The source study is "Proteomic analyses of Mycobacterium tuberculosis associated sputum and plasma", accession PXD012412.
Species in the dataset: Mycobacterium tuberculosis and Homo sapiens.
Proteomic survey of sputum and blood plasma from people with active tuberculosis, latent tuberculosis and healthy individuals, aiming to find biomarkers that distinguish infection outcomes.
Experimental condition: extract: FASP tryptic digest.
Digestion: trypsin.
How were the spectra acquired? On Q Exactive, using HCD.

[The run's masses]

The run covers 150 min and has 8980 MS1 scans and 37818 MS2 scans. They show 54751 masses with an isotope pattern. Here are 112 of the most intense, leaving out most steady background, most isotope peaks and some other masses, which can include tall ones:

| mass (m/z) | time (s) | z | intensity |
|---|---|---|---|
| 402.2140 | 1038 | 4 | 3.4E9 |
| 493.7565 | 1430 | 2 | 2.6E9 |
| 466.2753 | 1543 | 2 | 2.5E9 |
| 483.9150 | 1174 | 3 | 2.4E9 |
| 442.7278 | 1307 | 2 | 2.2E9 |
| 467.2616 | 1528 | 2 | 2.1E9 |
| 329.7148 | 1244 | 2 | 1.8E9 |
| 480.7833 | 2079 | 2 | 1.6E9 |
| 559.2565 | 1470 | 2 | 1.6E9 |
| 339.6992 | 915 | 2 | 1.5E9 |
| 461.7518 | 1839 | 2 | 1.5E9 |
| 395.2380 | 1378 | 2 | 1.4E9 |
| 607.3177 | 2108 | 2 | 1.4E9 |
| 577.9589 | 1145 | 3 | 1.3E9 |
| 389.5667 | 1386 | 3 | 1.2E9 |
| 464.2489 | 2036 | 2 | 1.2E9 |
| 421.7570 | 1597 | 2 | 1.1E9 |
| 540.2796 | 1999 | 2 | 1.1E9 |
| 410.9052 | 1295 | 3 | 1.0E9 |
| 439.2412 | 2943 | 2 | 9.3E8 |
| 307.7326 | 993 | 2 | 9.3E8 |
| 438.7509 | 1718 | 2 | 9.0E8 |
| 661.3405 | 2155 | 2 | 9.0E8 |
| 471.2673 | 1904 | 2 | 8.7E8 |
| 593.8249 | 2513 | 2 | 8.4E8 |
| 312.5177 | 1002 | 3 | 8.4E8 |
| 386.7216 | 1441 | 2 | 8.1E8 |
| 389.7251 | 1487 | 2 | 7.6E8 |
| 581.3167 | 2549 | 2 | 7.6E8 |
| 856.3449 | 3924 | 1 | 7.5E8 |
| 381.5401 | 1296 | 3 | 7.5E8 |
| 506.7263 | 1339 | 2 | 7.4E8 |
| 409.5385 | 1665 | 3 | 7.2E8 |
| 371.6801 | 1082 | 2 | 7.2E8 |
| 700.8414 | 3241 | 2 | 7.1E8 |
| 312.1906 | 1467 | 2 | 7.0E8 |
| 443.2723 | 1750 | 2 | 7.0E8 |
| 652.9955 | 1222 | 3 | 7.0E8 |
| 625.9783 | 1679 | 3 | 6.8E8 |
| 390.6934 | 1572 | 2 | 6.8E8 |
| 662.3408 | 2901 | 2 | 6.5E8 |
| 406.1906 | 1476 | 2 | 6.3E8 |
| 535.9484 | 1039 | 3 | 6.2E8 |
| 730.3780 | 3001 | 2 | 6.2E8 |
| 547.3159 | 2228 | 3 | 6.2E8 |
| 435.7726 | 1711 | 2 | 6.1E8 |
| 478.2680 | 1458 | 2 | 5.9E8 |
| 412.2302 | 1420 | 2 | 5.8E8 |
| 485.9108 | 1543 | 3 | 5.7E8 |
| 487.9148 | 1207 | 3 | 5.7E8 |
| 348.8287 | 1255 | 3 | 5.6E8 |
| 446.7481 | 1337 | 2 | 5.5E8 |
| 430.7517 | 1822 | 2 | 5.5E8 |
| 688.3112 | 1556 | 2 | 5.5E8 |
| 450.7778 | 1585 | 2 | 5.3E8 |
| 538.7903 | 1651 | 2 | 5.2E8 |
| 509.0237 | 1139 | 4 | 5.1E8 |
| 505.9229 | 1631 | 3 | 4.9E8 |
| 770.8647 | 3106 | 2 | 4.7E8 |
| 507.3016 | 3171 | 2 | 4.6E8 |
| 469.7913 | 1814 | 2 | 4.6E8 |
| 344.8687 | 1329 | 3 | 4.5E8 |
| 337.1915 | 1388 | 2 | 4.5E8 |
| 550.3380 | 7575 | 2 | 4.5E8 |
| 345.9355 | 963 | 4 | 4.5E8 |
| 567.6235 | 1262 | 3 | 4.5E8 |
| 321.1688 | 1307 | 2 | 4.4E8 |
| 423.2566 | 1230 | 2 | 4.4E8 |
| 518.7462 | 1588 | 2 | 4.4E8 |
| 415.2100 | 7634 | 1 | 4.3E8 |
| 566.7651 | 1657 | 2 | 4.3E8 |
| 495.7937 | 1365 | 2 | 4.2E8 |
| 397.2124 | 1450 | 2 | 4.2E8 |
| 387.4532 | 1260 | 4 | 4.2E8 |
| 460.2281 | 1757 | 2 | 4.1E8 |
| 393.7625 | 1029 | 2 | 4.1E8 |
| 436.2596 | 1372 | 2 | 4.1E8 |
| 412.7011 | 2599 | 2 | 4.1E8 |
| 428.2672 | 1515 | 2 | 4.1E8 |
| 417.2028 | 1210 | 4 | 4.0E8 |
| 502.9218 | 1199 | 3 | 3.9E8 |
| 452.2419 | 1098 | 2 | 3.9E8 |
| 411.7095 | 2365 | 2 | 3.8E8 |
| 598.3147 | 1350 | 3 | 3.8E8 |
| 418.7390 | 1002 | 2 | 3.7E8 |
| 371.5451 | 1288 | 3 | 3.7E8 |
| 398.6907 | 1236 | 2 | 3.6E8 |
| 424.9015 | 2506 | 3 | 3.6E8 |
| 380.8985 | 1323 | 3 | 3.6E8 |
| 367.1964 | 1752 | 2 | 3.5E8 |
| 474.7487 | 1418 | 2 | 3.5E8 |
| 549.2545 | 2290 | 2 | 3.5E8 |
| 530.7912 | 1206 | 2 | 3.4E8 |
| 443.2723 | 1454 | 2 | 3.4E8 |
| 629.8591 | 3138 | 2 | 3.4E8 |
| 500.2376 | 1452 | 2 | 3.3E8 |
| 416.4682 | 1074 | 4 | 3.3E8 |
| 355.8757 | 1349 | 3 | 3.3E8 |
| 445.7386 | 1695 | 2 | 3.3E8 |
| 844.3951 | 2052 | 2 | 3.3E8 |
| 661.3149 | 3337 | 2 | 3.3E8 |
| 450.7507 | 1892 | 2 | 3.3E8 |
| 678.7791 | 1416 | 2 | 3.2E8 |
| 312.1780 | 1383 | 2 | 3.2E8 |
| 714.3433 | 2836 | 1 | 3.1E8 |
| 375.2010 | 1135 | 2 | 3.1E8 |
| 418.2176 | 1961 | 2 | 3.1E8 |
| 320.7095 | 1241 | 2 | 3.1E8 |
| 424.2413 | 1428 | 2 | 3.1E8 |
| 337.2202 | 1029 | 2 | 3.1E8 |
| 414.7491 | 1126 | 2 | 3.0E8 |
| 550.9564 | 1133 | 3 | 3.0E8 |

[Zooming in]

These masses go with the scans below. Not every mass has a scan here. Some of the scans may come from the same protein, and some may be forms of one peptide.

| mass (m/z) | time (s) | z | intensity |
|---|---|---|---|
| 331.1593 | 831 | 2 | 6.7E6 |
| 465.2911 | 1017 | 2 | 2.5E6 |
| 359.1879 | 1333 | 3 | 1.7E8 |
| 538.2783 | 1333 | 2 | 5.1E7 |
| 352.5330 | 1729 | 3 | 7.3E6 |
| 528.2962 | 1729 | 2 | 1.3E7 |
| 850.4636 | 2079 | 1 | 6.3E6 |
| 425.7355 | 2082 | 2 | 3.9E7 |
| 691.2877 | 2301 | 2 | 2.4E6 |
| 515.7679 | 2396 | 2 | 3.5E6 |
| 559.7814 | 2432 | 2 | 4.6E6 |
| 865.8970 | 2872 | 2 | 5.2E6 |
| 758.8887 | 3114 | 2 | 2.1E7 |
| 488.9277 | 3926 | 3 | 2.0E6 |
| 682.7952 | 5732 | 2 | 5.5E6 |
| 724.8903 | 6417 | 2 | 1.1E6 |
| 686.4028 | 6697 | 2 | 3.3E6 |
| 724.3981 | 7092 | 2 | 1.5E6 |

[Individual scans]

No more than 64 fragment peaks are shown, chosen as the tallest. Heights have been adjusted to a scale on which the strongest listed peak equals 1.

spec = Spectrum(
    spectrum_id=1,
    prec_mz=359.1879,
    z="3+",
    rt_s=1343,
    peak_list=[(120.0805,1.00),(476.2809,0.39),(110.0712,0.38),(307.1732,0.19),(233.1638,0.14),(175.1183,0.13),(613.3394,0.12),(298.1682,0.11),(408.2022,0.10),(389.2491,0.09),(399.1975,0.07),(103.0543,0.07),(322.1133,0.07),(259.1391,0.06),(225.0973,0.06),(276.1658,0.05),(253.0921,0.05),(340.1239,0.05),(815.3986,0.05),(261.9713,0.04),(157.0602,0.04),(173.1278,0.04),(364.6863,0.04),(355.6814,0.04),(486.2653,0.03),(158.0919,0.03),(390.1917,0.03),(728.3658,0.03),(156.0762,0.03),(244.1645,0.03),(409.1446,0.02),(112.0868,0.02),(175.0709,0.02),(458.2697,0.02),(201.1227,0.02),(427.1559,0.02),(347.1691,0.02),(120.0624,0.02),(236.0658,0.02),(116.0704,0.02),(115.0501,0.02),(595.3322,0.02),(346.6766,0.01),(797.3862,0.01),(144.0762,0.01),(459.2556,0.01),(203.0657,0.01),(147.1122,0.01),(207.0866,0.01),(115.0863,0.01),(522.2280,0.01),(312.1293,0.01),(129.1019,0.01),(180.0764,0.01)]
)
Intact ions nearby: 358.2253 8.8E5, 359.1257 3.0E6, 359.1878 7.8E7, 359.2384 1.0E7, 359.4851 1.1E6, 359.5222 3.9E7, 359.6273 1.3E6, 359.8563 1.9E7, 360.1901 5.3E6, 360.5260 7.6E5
Peptide candidates: {"FISDHSITR": "99%"}
Peak labels: 110.0712 immonium H | 112.0868 immonium R-17 | 120.0805 immonium F | 158.0919 y1-17 | 173.1278 int(IS-28) | 175.0709 int(SD-28) | 175.1183 y1 | 201.1227 int(IS) | 203.0657 int(SD) | 207.0866 int(HS-18) | 225.0973 int(HS) | 233.1638 a2 | 253.0921 int(DH) | 259.1391 y2-17 | 276.1658 y2 | 298.1682 y5-18(2+) | 307.1732 y5(2+) | 322.1133 int(SDH-18) | 340.1239 int(SDH) | 355.6814 y6-18(2+) | 364.6863 y6(2+) | 389.2491 y3 | 399.1975 y7-18(2+) | 408.2022 y7(2+) | 427.1559 int(SDHS) | 458.2697 y4-18 | 459.2556 y4-17 | 476.2809 y4 | 595.3322 y5-18 | 613.3394 y5 | 728.3658 y6 | 797.3862 y7-18 | 815.3986 y7

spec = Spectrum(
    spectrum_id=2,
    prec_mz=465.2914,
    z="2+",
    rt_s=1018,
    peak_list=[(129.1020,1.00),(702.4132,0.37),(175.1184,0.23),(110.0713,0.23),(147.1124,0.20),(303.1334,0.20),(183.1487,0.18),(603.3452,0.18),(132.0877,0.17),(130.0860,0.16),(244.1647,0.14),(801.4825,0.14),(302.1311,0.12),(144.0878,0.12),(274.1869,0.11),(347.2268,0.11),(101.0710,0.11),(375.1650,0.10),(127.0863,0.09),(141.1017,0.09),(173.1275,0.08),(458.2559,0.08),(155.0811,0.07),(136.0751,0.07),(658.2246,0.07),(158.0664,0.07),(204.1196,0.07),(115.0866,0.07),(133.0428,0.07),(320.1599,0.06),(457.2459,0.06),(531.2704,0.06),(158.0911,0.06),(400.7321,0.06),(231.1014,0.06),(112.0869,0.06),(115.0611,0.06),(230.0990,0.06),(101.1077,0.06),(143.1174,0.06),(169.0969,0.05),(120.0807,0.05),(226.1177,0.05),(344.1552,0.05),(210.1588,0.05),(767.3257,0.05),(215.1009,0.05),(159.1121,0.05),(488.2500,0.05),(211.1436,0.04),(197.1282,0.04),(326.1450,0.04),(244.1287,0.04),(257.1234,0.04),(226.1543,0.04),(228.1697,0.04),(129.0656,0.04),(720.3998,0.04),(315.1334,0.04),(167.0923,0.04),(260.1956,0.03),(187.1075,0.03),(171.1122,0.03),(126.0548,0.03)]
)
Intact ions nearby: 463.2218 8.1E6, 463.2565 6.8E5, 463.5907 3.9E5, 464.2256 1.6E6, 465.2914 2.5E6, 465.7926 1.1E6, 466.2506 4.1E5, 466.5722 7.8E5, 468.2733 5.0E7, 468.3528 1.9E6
Peptide candidates: {"KVVGAQSLK": "99%"}
Peak labels: 101.0710 immonium Q | 101.1077 a1 | 129.1020 y1-18 | 130.0860 y1-17 | 147.1124 y1 | 210.1588 b2-18 | 211.1436 b2-17 | 228.1697 b2 | 257.1234 int(GAQ) | 260.1956 y2 | 344.1552 int(GAQS) | 347.2268 y3 | 458.2559 y4-17 | 603.3452 y6 | 702.4132 y7 | 801.4825 y8

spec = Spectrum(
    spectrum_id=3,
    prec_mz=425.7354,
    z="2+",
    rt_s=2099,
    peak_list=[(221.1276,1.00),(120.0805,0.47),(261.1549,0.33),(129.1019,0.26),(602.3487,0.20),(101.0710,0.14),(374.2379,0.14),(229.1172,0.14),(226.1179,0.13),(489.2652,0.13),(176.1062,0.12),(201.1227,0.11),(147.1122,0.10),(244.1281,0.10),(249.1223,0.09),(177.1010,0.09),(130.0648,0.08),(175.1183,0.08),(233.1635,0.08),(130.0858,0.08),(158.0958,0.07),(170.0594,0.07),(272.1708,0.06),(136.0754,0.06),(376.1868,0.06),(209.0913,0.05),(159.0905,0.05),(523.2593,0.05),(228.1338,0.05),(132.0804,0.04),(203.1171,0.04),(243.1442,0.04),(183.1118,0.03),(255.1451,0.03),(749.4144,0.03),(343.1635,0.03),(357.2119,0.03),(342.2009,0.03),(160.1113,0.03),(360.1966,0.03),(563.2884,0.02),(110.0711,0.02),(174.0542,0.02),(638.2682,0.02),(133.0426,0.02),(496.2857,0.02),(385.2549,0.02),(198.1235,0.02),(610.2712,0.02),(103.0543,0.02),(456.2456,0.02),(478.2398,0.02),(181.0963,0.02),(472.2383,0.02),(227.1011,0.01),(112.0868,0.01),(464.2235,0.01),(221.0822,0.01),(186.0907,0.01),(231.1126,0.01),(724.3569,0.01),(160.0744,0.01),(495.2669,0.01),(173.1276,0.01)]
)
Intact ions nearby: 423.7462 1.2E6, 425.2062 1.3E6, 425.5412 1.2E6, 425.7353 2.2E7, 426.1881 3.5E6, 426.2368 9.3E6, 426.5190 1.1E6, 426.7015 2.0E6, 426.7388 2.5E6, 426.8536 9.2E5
Peptide candidates: {"TFLDINK": "99%"}
Peak labels: 120.0805 immonium F | 129.1019 y1-18 | 130.0858 y1-17 | 147.1122 y1 | 201.1227 int(LD-28) | 221.1276 a2 | 228.1338 int(IN) | 229.1172 int(LD) | 231.1126 b2-18 | 243.1442 y2-18 | 244.1281 y2-17 | 249.1223 b2 | 261.1549 y2 | 342.2009 int(LDI) | 357.2119 y3-17 | 374.2379 y3 | 376.1868 int(FLD) | 456.2456 int(LDIN) | 472.2383 y4-17 | 489.2652 y4 | 602.3487 y5 | 749.4144 y6

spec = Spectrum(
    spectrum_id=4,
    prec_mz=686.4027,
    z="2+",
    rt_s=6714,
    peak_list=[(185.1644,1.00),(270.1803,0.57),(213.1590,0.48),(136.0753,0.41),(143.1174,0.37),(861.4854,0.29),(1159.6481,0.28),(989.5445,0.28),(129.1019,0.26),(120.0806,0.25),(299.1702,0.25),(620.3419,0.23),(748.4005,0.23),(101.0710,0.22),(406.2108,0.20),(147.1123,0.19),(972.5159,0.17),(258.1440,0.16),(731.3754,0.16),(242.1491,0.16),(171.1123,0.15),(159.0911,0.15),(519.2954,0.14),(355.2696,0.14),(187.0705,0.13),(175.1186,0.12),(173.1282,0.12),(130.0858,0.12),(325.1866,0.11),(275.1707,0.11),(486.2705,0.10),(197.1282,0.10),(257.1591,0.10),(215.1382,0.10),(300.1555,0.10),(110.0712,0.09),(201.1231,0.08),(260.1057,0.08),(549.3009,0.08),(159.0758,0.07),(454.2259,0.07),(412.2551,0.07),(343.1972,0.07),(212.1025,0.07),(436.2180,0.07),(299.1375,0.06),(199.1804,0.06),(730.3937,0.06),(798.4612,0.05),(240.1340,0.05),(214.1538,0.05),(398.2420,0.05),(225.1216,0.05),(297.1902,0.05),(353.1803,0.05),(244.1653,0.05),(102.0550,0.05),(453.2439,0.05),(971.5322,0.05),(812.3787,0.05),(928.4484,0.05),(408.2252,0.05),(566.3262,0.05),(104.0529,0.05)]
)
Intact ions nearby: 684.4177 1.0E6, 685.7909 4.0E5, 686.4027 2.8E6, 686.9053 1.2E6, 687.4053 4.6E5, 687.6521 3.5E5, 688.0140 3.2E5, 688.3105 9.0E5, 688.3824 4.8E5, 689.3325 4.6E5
Peptide candidates: {"LVGIQIQTLMQK": "99%"}
Peak labels: 101.0710 immonium Q | 104.0529 immonium M | 129.1019 y1-18 | 130.0858 y1-17 | 143.1174 int(GI-28) | 147.1123 y1 | 171.1123 int(GI) | 185.1644 a2 | 197.1282 int(TL-18) | 213.1590 b2 | 214.1538 int(IQ-28) | 215.1382 int(TL) | 242.1491 int(IQ) | 257.1591 y2-18 | 258.1440 y2-17 | 260.1057 int(MQ) | 270.1803 b3 | 275.1707 y2 | 299.1702 int(GIQ) | 325.1866 int(IQT-18) | 343.1972 int(IQT) | 398.2420 int(VGIQ) | 406.2108 y3 | 412.2551 int(GIQI) | 486.2705 y8-18(2+) | 519.2954 y4 | 620.3419 y5 | 730.3937 y6-18 | 731.3754 y6-17 | 748.4005 y6 | 861.4854 y7 | 971.5322 y8-18 | 972.5159 y8-17 | 989.5445 y8 | 1159.6481 y10

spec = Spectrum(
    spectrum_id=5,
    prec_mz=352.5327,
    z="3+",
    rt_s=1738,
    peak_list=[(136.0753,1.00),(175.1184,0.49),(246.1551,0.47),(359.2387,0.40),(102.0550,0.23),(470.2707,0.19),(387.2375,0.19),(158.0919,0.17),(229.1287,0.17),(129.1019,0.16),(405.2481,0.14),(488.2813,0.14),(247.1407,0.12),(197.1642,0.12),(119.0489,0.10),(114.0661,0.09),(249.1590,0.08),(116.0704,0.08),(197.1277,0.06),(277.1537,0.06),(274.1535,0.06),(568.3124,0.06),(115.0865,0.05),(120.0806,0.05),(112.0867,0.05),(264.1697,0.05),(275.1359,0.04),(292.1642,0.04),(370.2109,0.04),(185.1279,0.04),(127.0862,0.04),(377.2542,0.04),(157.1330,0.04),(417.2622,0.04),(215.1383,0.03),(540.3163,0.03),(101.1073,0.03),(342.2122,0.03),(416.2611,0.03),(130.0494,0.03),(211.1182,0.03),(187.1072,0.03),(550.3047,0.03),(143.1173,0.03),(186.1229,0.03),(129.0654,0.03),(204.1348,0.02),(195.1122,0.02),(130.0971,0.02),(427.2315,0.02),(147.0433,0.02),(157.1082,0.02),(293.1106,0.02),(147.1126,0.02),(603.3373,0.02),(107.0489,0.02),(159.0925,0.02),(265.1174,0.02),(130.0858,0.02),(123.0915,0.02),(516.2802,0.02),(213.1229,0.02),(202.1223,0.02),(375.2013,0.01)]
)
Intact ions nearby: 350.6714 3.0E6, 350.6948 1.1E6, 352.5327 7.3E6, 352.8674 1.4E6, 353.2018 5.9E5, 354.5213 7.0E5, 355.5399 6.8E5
Peptide candidates: {"KYLYEIAR": "99%"}
Peak labels: 101.1073 a1 | 102.0550 immonium E | 112.0867 immonium R-17 | 136.0753 immonium Y | 157.1082 y1-18 | 157.1330 int(IA-28) | 158.0919 y1-17 | 175.1184 y1 | 185.1279 int(IA) | 229.1287 y2-17 | 246.1551 y2 | 249.1590 int(YL-28) | 264.1697 a2 | 265.1174 int(YE-28) | 274.1535 b2-18 | 275.1359 b2-17 | 277.1537 int(YL) | 292.1642 b2 | 293.1106 int(YE) | 342.2122 y3-17 | 359.2387 y3 | 377.2542 a3 | 387.2375 b3-18 | 405.2481 b3 | 470.2707 y4-18 | 488.2813 y4 | 540.3163 a4 | 550.3047 b4-18 | 568.3124 b4

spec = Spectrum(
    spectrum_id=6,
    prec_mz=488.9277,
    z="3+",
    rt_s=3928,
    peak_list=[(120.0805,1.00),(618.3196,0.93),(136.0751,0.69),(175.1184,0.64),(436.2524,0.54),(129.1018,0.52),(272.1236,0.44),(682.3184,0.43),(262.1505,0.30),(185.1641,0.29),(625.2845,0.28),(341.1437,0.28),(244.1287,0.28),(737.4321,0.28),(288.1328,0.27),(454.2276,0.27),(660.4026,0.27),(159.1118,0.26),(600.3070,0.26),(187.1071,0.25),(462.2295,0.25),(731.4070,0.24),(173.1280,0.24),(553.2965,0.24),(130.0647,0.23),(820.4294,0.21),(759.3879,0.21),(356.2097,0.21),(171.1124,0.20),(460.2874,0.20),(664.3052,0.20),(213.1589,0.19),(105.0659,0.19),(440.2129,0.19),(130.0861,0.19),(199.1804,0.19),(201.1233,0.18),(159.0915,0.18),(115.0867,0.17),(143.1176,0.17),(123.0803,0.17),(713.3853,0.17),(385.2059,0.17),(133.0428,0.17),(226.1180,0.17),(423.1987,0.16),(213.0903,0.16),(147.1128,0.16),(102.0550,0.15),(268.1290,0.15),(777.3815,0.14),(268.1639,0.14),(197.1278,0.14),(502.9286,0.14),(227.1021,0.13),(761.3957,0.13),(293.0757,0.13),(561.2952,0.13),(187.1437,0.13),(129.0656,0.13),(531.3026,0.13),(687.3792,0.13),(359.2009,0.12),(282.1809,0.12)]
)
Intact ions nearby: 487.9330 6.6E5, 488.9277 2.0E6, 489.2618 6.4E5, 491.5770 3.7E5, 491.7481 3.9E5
Peptide candidates: {"N[Deamidated]GVLVSVLGTTTM[Oxidation]R": "65%"}
Peak labels: 175.1184 y1 | 244.1287 a3 | 272.1236 b3 | 359.2009 y3-64 | 385.2059 b4 | 423.1987 y3 | 553.2965 b6-18 | 561.2952 y5-64 | 618.3196 y6-64 | 664.3052 y6-18 | 682.3184 y6 | 731.4070 y7-64 | 777.3815 y7-18

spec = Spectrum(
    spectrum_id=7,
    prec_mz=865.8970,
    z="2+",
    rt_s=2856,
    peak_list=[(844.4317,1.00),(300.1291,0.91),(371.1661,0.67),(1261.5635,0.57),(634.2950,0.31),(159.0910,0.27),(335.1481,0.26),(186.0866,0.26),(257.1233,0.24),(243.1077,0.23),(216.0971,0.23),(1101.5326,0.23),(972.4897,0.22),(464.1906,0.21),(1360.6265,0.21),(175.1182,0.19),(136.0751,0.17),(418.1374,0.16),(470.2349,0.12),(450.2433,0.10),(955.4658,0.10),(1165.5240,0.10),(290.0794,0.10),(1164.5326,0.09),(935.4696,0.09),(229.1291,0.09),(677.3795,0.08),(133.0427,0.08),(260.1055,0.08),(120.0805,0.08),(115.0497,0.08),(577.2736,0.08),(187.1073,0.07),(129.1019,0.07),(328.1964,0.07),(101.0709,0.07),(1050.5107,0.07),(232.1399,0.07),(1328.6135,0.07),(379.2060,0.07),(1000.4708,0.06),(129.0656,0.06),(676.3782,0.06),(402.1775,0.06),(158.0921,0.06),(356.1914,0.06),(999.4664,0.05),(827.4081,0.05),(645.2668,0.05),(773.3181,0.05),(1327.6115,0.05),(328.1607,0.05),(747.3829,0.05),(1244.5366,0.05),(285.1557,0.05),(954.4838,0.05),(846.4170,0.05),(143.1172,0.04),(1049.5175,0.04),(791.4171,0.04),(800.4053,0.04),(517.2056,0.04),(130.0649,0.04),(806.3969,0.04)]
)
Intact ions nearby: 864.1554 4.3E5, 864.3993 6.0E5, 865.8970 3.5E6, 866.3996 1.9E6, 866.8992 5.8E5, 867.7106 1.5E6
Peptide candidates: {"[Carbamyl]-AAGGAVC[Carbamidomethyl]EQPLGLEC[Carbamidomethyl]R": "90%"}
Peak labels: 101.0709 immonium Q | 115.0497 b1 | 129.0656 int(AG) | 133.0427 immonium C(cam) | 158.0921 a2 | 175.1182 y1 | 186.0866 b2 | 243.1077 b3 | 257.1233 int(AGGA) | 260.1055 int(VC[Carbamidomethyl]) | 285.1557 int(GGAV) | 290.0794 int(C[Carbamidomethyl]E) | 300.1291 b4 | 335.1481 y2 | 371.1661 b5 | 418.1374 int(C[Carbamidomethyl]EQ) | 464.1906 y3 | 470.2349 b6 | 517.2056 int(VC[Carbamidomethyl]EQ) | 577.2736 y4 | 634.2950 y5 | 747.3829 y6 | 827.4081 y7-17 | 844.4317 y7 | 954.4838 y8-18 | 955.4658 y8-17 | 972.4897 y8 | 1101.5326 y9 | 1244.5366 y10-17 | 1261.5635 y10 | 1360.6265 y11

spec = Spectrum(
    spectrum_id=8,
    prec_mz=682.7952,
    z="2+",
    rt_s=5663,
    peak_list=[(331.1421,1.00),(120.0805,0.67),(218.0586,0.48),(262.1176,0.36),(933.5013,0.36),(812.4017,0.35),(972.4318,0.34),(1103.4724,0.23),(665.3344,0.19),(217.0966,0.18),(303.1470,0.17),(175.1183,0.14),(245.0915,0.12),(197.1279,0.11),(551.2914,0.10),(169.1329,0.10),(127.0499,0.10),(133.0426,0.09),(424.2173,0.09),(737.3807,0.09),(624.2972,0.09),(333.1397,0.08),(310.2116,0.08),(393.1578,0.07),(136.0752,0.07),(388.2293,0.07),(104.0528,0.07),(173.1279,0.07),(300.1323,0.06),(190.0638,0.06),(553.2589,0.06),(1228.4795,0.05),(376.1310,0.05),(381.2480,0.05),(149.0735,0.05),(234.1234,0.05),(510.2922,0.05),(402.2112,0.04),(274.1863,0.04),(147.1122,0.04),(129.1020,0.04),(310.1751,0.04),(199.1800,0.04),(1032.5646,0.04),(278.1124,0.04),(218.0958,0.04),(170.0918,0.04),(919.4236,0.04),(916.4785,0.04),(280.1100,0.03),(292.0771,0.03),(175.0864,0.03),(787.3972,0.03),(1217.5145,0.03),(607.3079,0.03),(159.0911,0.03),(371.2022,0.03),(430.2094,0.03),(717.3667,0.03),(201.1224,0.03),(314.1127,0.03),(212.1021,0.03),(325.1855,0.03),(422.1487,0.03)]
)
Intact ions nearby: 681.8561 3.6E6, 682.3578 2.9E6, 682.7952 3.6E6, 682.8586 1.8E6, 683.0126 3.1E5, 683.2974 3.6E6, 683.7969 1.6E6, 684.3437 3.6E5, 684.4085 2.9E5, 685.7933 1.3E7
Peptide candidates: {"FNMC[Carbamidomethyl]FNYNVR": "99%"}
Peak labels: 104.0528 immonium M | 120.0805 immonium F | 133.0426 immonium C(cam) | 136.0752 immonium Y | 175.1183 y1 | 234.1234 a2 | 245.0915 b2-17 | 262.1176 b2 | 274.1863 y2 | 278.1124 int(NY) | 292.0771 int(MC[Carbamidomethyl]) | 371.2022 y3-17 | 376.1310 b3-17 | 388.2293 y3 | 393.1578 b3 | 422.1487 int(C[Carbamidomethyl]FN) | 551.2914 y4 | 665.3344 y5 | 812.4017 y6 | 972.4318 y7 | 1103.4724 y8 | 1217.5145 y9

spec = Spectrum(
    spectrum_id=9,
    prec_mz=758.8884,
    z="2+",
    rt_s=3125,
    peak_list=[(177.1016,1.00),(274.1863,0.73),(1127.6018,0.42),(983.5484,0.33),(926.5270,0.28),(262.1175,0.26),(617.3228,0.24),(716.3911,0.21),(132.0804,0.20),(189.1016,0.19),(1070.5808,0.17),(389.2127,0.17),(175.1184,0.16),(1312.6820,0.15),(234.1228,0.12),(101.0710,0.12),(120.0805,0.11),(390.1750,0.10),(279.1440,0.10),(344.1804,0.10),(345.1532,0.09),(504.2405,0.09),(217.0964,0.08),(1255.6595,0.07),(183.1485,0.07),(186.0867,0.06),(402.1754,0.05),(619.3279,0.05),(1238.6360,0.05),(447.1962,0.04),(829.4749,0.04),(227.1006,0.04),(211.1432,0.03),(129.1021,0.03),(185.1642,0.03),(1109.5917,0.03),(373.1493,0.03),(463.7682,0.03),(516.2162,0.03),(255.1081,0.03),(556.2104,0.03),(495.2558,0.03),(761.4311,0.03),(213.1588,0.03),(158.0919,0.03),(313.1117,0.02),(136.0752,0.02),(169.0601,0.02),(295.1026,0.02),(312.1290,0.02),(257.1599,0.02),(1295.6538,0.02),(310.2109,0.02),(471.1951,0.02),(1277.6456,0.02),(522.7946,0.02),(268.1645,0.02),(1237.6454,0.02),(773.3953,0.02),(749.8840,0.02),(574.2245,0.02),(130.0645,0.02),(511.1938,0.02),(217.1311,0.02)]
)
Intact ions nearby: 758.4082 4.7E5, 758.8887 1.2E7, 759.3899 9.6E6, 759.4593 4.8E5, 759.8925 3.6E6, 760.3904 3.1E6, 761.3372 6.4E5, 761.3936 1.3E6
Peptide candidates: {"[Carbamidomethyl]-FGQGSGPIVLDDVR": "80%"}
Peak labels: 101.0710 immonium Q | 120.0805 immonium F | 158.0919 y1-17 | 175.1184 y1 | 177.1016 a1 | 183.1485 int(PI-28) | 185.1642 int(IV-28) | 186.0867 int(GQ) | 211.1432 int(PI) | 213.1588 int(IV) | 234.1228 a2 | 257.1599 y2-17 | 262.1175 b2 | 268.1645 int(GPI) | 274.1863 y2 | 310.2109 int(PIV) | 373.1493 b3-17 | 389.2127 y3 | 390.1750 b3 | 447.1962 b4 | 463.7682 y8(2+) | 504.2405 y4 | 516.2162 b5-18 | 574.2245 b6-17 | 617.3228 y5 | 619.3279 y12-18(2+) | 716.3911 y6 | 749.8840 prec-18(2+) | 829.4749 y7 | 926.5270 y8 | 983.5484 y9 | 1070.5808 y10 | 1109.5917 y11-18 | 1127.6018 y11 | 1237.6454 y12-18 | 1238.6360 y12-17 | 1255.6595 y12 | 1295.6538 y13-17 | 1312.6820 y13

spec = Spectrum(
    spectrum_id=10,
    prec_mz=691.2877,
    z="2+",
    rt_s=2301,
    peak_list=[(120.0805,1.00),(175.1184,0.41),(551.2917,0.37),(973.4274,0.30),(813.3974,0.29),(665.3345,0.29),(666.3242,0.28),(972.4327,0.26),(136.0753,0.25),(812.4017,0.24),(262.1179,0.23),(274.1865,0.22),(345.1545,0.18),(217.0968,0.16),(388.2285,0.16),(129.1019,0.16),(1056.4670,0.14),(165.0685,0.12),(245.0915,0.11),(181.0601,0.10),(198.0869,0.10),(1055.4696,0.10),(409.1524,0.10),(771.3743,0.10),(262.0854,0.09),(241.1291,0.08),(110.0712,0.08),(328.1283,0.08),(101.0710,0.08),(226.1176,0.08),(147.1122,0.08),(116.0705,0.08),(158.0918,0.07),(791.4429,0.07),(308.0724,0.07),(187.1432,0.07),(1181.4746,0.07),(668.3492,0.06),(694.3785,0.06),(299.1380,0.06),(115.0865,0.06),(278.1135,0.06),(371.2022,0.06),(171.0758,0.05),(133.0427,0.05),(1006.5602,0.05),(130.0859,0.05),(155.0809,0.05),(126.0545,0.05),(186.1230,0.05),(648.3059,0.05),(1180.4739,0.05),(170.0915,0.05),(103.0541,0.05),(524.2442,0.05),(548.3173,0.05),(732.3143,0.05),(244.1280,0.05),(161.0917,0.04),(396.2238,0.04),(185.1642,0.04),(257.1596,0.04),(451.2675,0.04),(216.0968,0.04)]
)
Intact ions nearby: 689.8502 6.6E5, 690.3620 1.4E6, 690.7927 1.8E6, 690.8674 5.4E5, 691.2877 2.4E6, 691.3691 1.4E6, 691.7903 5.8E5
Peptide candidates: {"FNM[Oxidation]C[Carbamidomethyl]FNYNVR at M+1": "80%", "FNM[Oxidation]C[Carbamidomethyl]FN[Deamidated]YNVR": "10%"}
Peak labels (top candidate): 120.0805 immonium F | 133.0427 immonium C(cam) | 136.0753 immonium Y | 158.0918 y1-17 | 175.1184 y1 | 245.0915 b2-17 | 257.1596 y2-17 | 262.0854 int(NM[Oxidation]) | 262.1179 b2 | 274.1865 y2 | 278.1135 int(NY) | 308.0724 int(M[Oxidation]C[Carbamidomethyl]) | 345.1545 b3-64 | 371.2022 y3-17 | 388.2285 y3 | 409.1524 b3 | 551.2917 y4 | 648.3059 y5-17 | 665.3345 y5 | 812.4017 y6 | 972.4327 y7 | 973.4274 y7 M+1 | 1055.4696 y8-64 | 1056.4670 y8-64 M+1

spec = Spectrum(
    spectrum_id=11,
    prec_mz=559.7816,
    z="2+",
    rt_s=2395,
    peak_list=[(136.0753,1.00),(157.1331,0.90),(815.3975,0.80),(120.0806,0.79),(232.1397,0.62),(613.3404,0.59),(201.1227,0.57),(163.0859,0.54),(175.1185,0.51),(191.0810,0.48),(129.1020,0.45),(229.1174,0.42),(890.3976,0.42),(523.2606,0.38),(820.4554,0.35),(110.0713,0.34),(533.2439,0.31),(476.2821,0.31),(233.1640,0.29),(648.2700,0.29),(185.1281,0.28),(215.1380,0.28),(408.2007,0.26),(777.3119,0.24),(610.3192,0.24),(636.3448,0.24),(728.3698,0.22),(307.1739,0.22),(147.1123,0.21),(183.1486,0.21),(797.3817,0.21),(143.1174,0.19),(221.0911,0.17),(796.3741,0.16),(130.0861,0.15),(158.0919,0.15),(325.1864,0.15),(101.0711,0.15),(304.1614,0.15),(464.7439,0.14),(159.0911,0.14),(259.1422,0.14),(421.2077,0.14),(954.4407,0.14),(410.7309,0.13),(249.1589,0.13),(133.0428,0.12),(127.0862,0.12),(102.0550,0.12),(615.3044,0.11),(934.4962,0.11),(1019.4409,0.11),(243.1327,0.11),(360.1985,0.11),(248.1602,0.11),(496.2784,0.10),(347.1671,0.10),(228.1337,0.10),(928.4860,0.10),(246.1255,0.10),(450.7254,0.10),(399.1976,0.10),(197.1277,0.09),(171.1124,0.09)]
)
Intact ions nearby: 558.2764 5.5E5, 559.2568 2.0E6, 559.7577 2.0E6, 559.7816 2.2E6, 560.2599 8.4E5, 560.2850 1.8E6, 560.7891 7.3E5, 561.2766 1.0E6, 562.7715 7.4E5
Compared with scan 1, the neutral mass is about 43.01 Da heavier. The peaks in common include that scan's y1, y4, y5, y5(2+), y6, y7 and y7(2+).
Peptide candidates: {"[Carbamyl]-FISDHSITR": "85%"}
Peak labels: 110.0713 immonium H | 120.0806 immonium F | 158.0919 y1-17 | 163.0859 a1 | 175.1185 y1 | 191.0810 b1 | 259.1422 y2-17 | 304.1614 b2 | 307.1739 y5(2+) | 399.1976 y7-18(2+) | 408.2007 y7(2+) | 464.7439 y8(2+) | 476.2821 y4 | 613.3404 y5 | 728.3698 y6 | 797.3817 y7-18 | 815.3975 y7 | 928.4860 y8

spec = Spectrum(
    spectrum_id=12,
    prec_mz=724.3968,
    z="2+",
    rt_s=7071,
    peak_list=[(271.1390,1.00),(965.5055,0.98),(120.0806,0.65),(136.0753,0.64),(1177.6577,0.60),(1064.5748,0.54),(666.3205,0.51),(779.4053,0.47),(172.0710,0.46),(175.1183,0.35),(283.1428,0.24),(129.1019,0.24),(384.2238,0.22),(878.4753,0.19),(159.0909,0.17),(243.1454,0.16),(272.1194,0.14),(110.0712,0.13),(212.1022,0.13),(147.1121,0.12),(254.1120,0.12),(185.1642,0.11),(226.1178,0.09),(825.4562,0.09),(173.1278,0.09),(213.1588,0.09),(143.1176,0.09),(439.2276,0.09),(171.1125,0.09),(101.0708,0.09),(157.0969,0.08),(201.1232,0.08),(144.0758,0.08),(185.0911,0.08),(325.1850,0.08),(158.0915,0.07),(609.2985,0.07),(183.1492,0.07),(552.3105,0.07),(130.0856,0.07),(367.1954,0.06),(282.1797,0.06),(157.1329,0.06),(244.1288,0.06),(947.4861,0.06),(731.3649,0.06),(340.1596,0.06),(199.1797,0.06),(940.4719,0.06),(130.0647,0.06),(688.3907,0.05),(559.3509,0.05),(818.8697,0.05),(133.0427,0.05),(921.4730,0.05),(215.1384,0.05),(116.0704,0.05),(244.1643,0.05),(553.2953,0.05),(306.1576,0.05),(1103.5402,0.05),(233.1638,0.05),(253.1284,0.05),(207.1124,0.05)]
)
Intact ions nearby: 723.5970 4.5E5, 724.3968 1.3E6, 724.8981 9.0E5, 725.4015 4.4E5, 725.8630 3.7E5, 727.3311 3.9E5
Peptide candidates: {"NGVLVSVLGTTTMR": "99%"}
Peak labels: 129.1019 int(GV-28) | 143.1176 int(LG-28) | 144.0758 a2 | 157.0969 int(GV) | 158.0915 y1-17 | 171.1125 int(LG) | 172.0710 b2 | 175.1183 y1 | 185.1642 int(VL-28) | 213.1588 int(VL) | 243.1454 a3 | 253.1284 b3-18 | 254.1120 b3-17 | 271.1390 b3 | 306.1576 y2 | 367.1954 b4-17 | 384.2238 b4 | 552.3105 b6-18 | 553.2953 b6-17 | 609.2985 y5 | 666.3205 y6 | 779.4053 y7 | 878.4753 y8 | 947.4861 y9-18 | 965.5055 y9 | 1064.5748 y10 | 1177.6577 y11

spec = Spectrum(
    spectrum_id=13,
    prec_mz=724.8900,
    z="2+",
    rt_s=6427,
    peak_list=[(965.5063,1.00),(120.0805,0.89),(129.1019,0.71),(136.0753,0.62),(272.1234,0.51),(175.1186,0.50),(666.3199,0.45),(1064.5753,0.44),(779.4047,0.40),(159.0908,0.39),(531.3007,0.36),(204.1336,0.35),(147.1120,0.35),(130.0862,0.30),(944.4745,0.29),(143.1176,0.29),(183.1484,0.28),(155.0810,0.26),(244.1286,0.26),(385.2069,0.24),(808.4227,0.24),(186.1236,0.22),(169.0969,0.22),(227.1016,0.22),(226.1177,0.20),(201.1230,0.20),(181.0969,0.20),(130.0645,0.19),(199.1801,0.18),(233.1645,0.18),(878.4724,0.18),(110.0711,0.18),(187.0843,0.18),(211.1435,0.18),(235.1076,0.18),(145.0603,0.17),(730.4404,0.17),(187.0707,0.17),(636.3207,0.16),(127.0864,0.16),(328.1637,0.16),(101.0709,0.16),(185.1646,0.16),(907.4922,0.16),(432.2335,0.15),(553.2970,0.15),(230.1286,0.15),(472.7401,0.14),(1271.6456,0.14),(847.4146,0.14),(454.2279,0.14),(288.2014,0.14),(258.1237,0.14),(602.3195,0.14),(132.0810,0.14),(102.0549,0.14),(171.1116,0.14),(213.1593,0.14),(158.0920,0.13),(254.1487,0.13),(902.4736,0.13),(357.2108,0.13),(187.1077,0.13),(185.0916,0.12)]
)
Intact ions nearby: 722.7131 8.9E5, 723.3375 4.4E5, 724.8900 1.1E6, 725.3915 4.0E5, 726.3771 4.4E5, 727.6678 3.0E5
Against scan 12, this peptide measures about 0.99 Da heavier. The peaks in common include that scan's y1, y6, y7, y8, y9 and y10. Moved by the same mass: that scan's b3 to 272.1234, b4 to 385.2069.
Peptide candidates: {"N[Deamidated]GVLVSVLGTTTMR": "98%"}
Peak labels: 145.0603 a2 | 158.0920 y1-17 | 175.1186 y1 | 244.1286 a3 | 272.1234 b3 | 357.2108 a4 | 385.2069 b4 | 553.2970 b6-18 | 666.3199 y6 | 779.4047 y7 | 878.4724 y8 | 965.5063 y9 | 1064.5753 y10

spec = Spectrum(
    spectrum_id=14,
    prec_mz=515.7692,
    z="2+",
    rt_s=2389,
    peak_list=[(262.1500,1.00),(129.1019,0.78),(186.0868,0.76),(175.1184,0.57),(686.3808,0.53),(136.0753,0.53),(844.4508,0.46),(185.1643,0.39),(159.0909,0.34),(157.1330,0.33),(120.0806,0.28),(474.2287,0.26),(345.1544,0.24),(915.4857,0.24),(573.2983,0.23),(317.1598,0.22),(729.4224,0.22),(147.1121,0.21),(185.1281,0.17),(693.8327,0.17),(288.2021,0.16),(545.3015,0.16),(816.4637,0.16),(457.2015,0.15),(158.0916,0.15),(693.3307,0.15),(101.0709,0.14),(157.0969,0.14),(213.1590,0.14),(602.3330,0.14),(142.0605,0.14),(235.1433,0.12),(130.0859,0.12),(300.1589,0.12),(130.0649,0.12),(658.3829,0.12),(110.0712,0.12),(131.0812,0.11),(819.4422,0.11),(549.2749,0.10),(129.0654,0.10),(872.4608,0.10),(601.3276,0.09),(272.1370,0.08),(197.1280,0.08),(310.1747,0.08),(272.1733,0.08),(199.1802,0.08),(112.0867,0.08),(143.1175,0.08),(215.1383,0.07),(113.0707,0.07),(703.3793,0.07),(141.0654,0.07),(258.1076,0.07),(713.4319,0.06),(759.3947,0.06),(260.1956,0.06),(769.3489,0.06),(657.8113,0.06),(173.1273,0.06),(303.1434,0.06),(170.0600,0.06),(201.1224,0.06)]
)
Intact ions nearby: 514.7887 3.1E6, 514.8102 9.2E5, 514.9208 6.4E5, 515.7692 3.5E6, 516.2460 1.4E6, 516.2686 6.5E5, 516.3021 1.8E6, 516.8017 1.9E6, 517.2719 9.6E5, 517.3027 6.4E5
Peptide candidates: {"[Carbamidomethyl]-TWLVPDSR": "85%"}
Peak labels: 112.0867 immonium R-17 | 131.0812 a1 | 158.0916 y1-17 | 159.0909 immonium W | 175.1184 y1 | 262.1500 y2 | 317.1598 a2 | 345.1544 b2 | 457.2015 y4-17 | 474.2287 y4 | 573.2983 y5 | 686.3808 y6 | 872.4608 y7

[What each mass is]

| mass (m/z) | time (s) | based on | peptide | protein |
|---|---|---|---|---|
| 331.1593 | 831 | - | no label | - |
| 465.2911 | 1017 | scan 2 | KVVGAQSLK | PGD |
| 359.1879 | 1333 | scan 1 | FISDHSITR | DMBT1 |
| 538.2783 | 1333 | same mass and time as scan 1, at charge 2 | FISDHSITR | DMBT1 |
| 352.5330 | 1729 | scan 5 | KYLYEIAR | ALB |
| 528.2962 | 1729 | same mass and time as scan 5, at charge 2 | KYLYEIAR | ALB |
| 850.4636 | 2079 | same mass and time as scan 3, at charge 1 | TFLDINK | TCN1 |
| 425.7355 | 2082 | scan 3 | TFLDINK | TCN1 |
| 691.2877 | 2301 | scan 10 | FNM[Oxidation]C[Carbamidomethyl]FNYNVR at M+1 (uncertain) | MUC5B |
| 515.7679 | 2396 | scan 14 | [Carbamidomethyl]-TWLVPDSR | MUC5B |
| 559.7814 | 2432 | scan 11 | [Carbamyl]-FISDHSITR | DMBT1 |
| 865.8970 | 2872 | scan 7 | [Carbamyl]-AAGGAVC[Carbamidomethyl]EQPLGLEC[Carbamidomethyl]R | MUC5B |
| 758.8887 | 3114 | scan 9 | [Carbamidomethyl]-FGQGSGPIVLDDVR (uncertain) | DMBT1, if the peptide is right |
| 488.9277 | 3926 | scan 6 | N[Deamidated]GVLVSVLGTTTM[Oxidation]R (uncertain) | MUC5B, if the peptide is right |
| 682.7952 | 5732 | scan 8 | FNMC[Carbamidomethyl]FNYNVR | MUC5B |
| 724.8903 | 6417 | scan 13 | N[Deamidated]GVLVSVLGTTTMR | MUC5B |
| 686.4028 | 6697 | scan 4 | LVGIQIQTLMQK | TCN1 |
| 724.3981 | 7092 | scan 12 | NGVLVSVLGTTTMR | MUC5B |

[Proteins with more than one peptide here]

- Scans 3 and 4: 2 peptides of Transcobalamin-1 (TCN1, P20061). These scans cover residues 63-74 and 298-304 of its 433 residues.
- Scans 7, 8, 10, 12, 13 and 14: 4 peptides of Mucin-5B (MUC5B, Q9HC84). These scans cover residues 1866-1875, 2346-2361, 5174-5187 and 5249-5256 of its 5762 residues. Scan 6 may belong here too.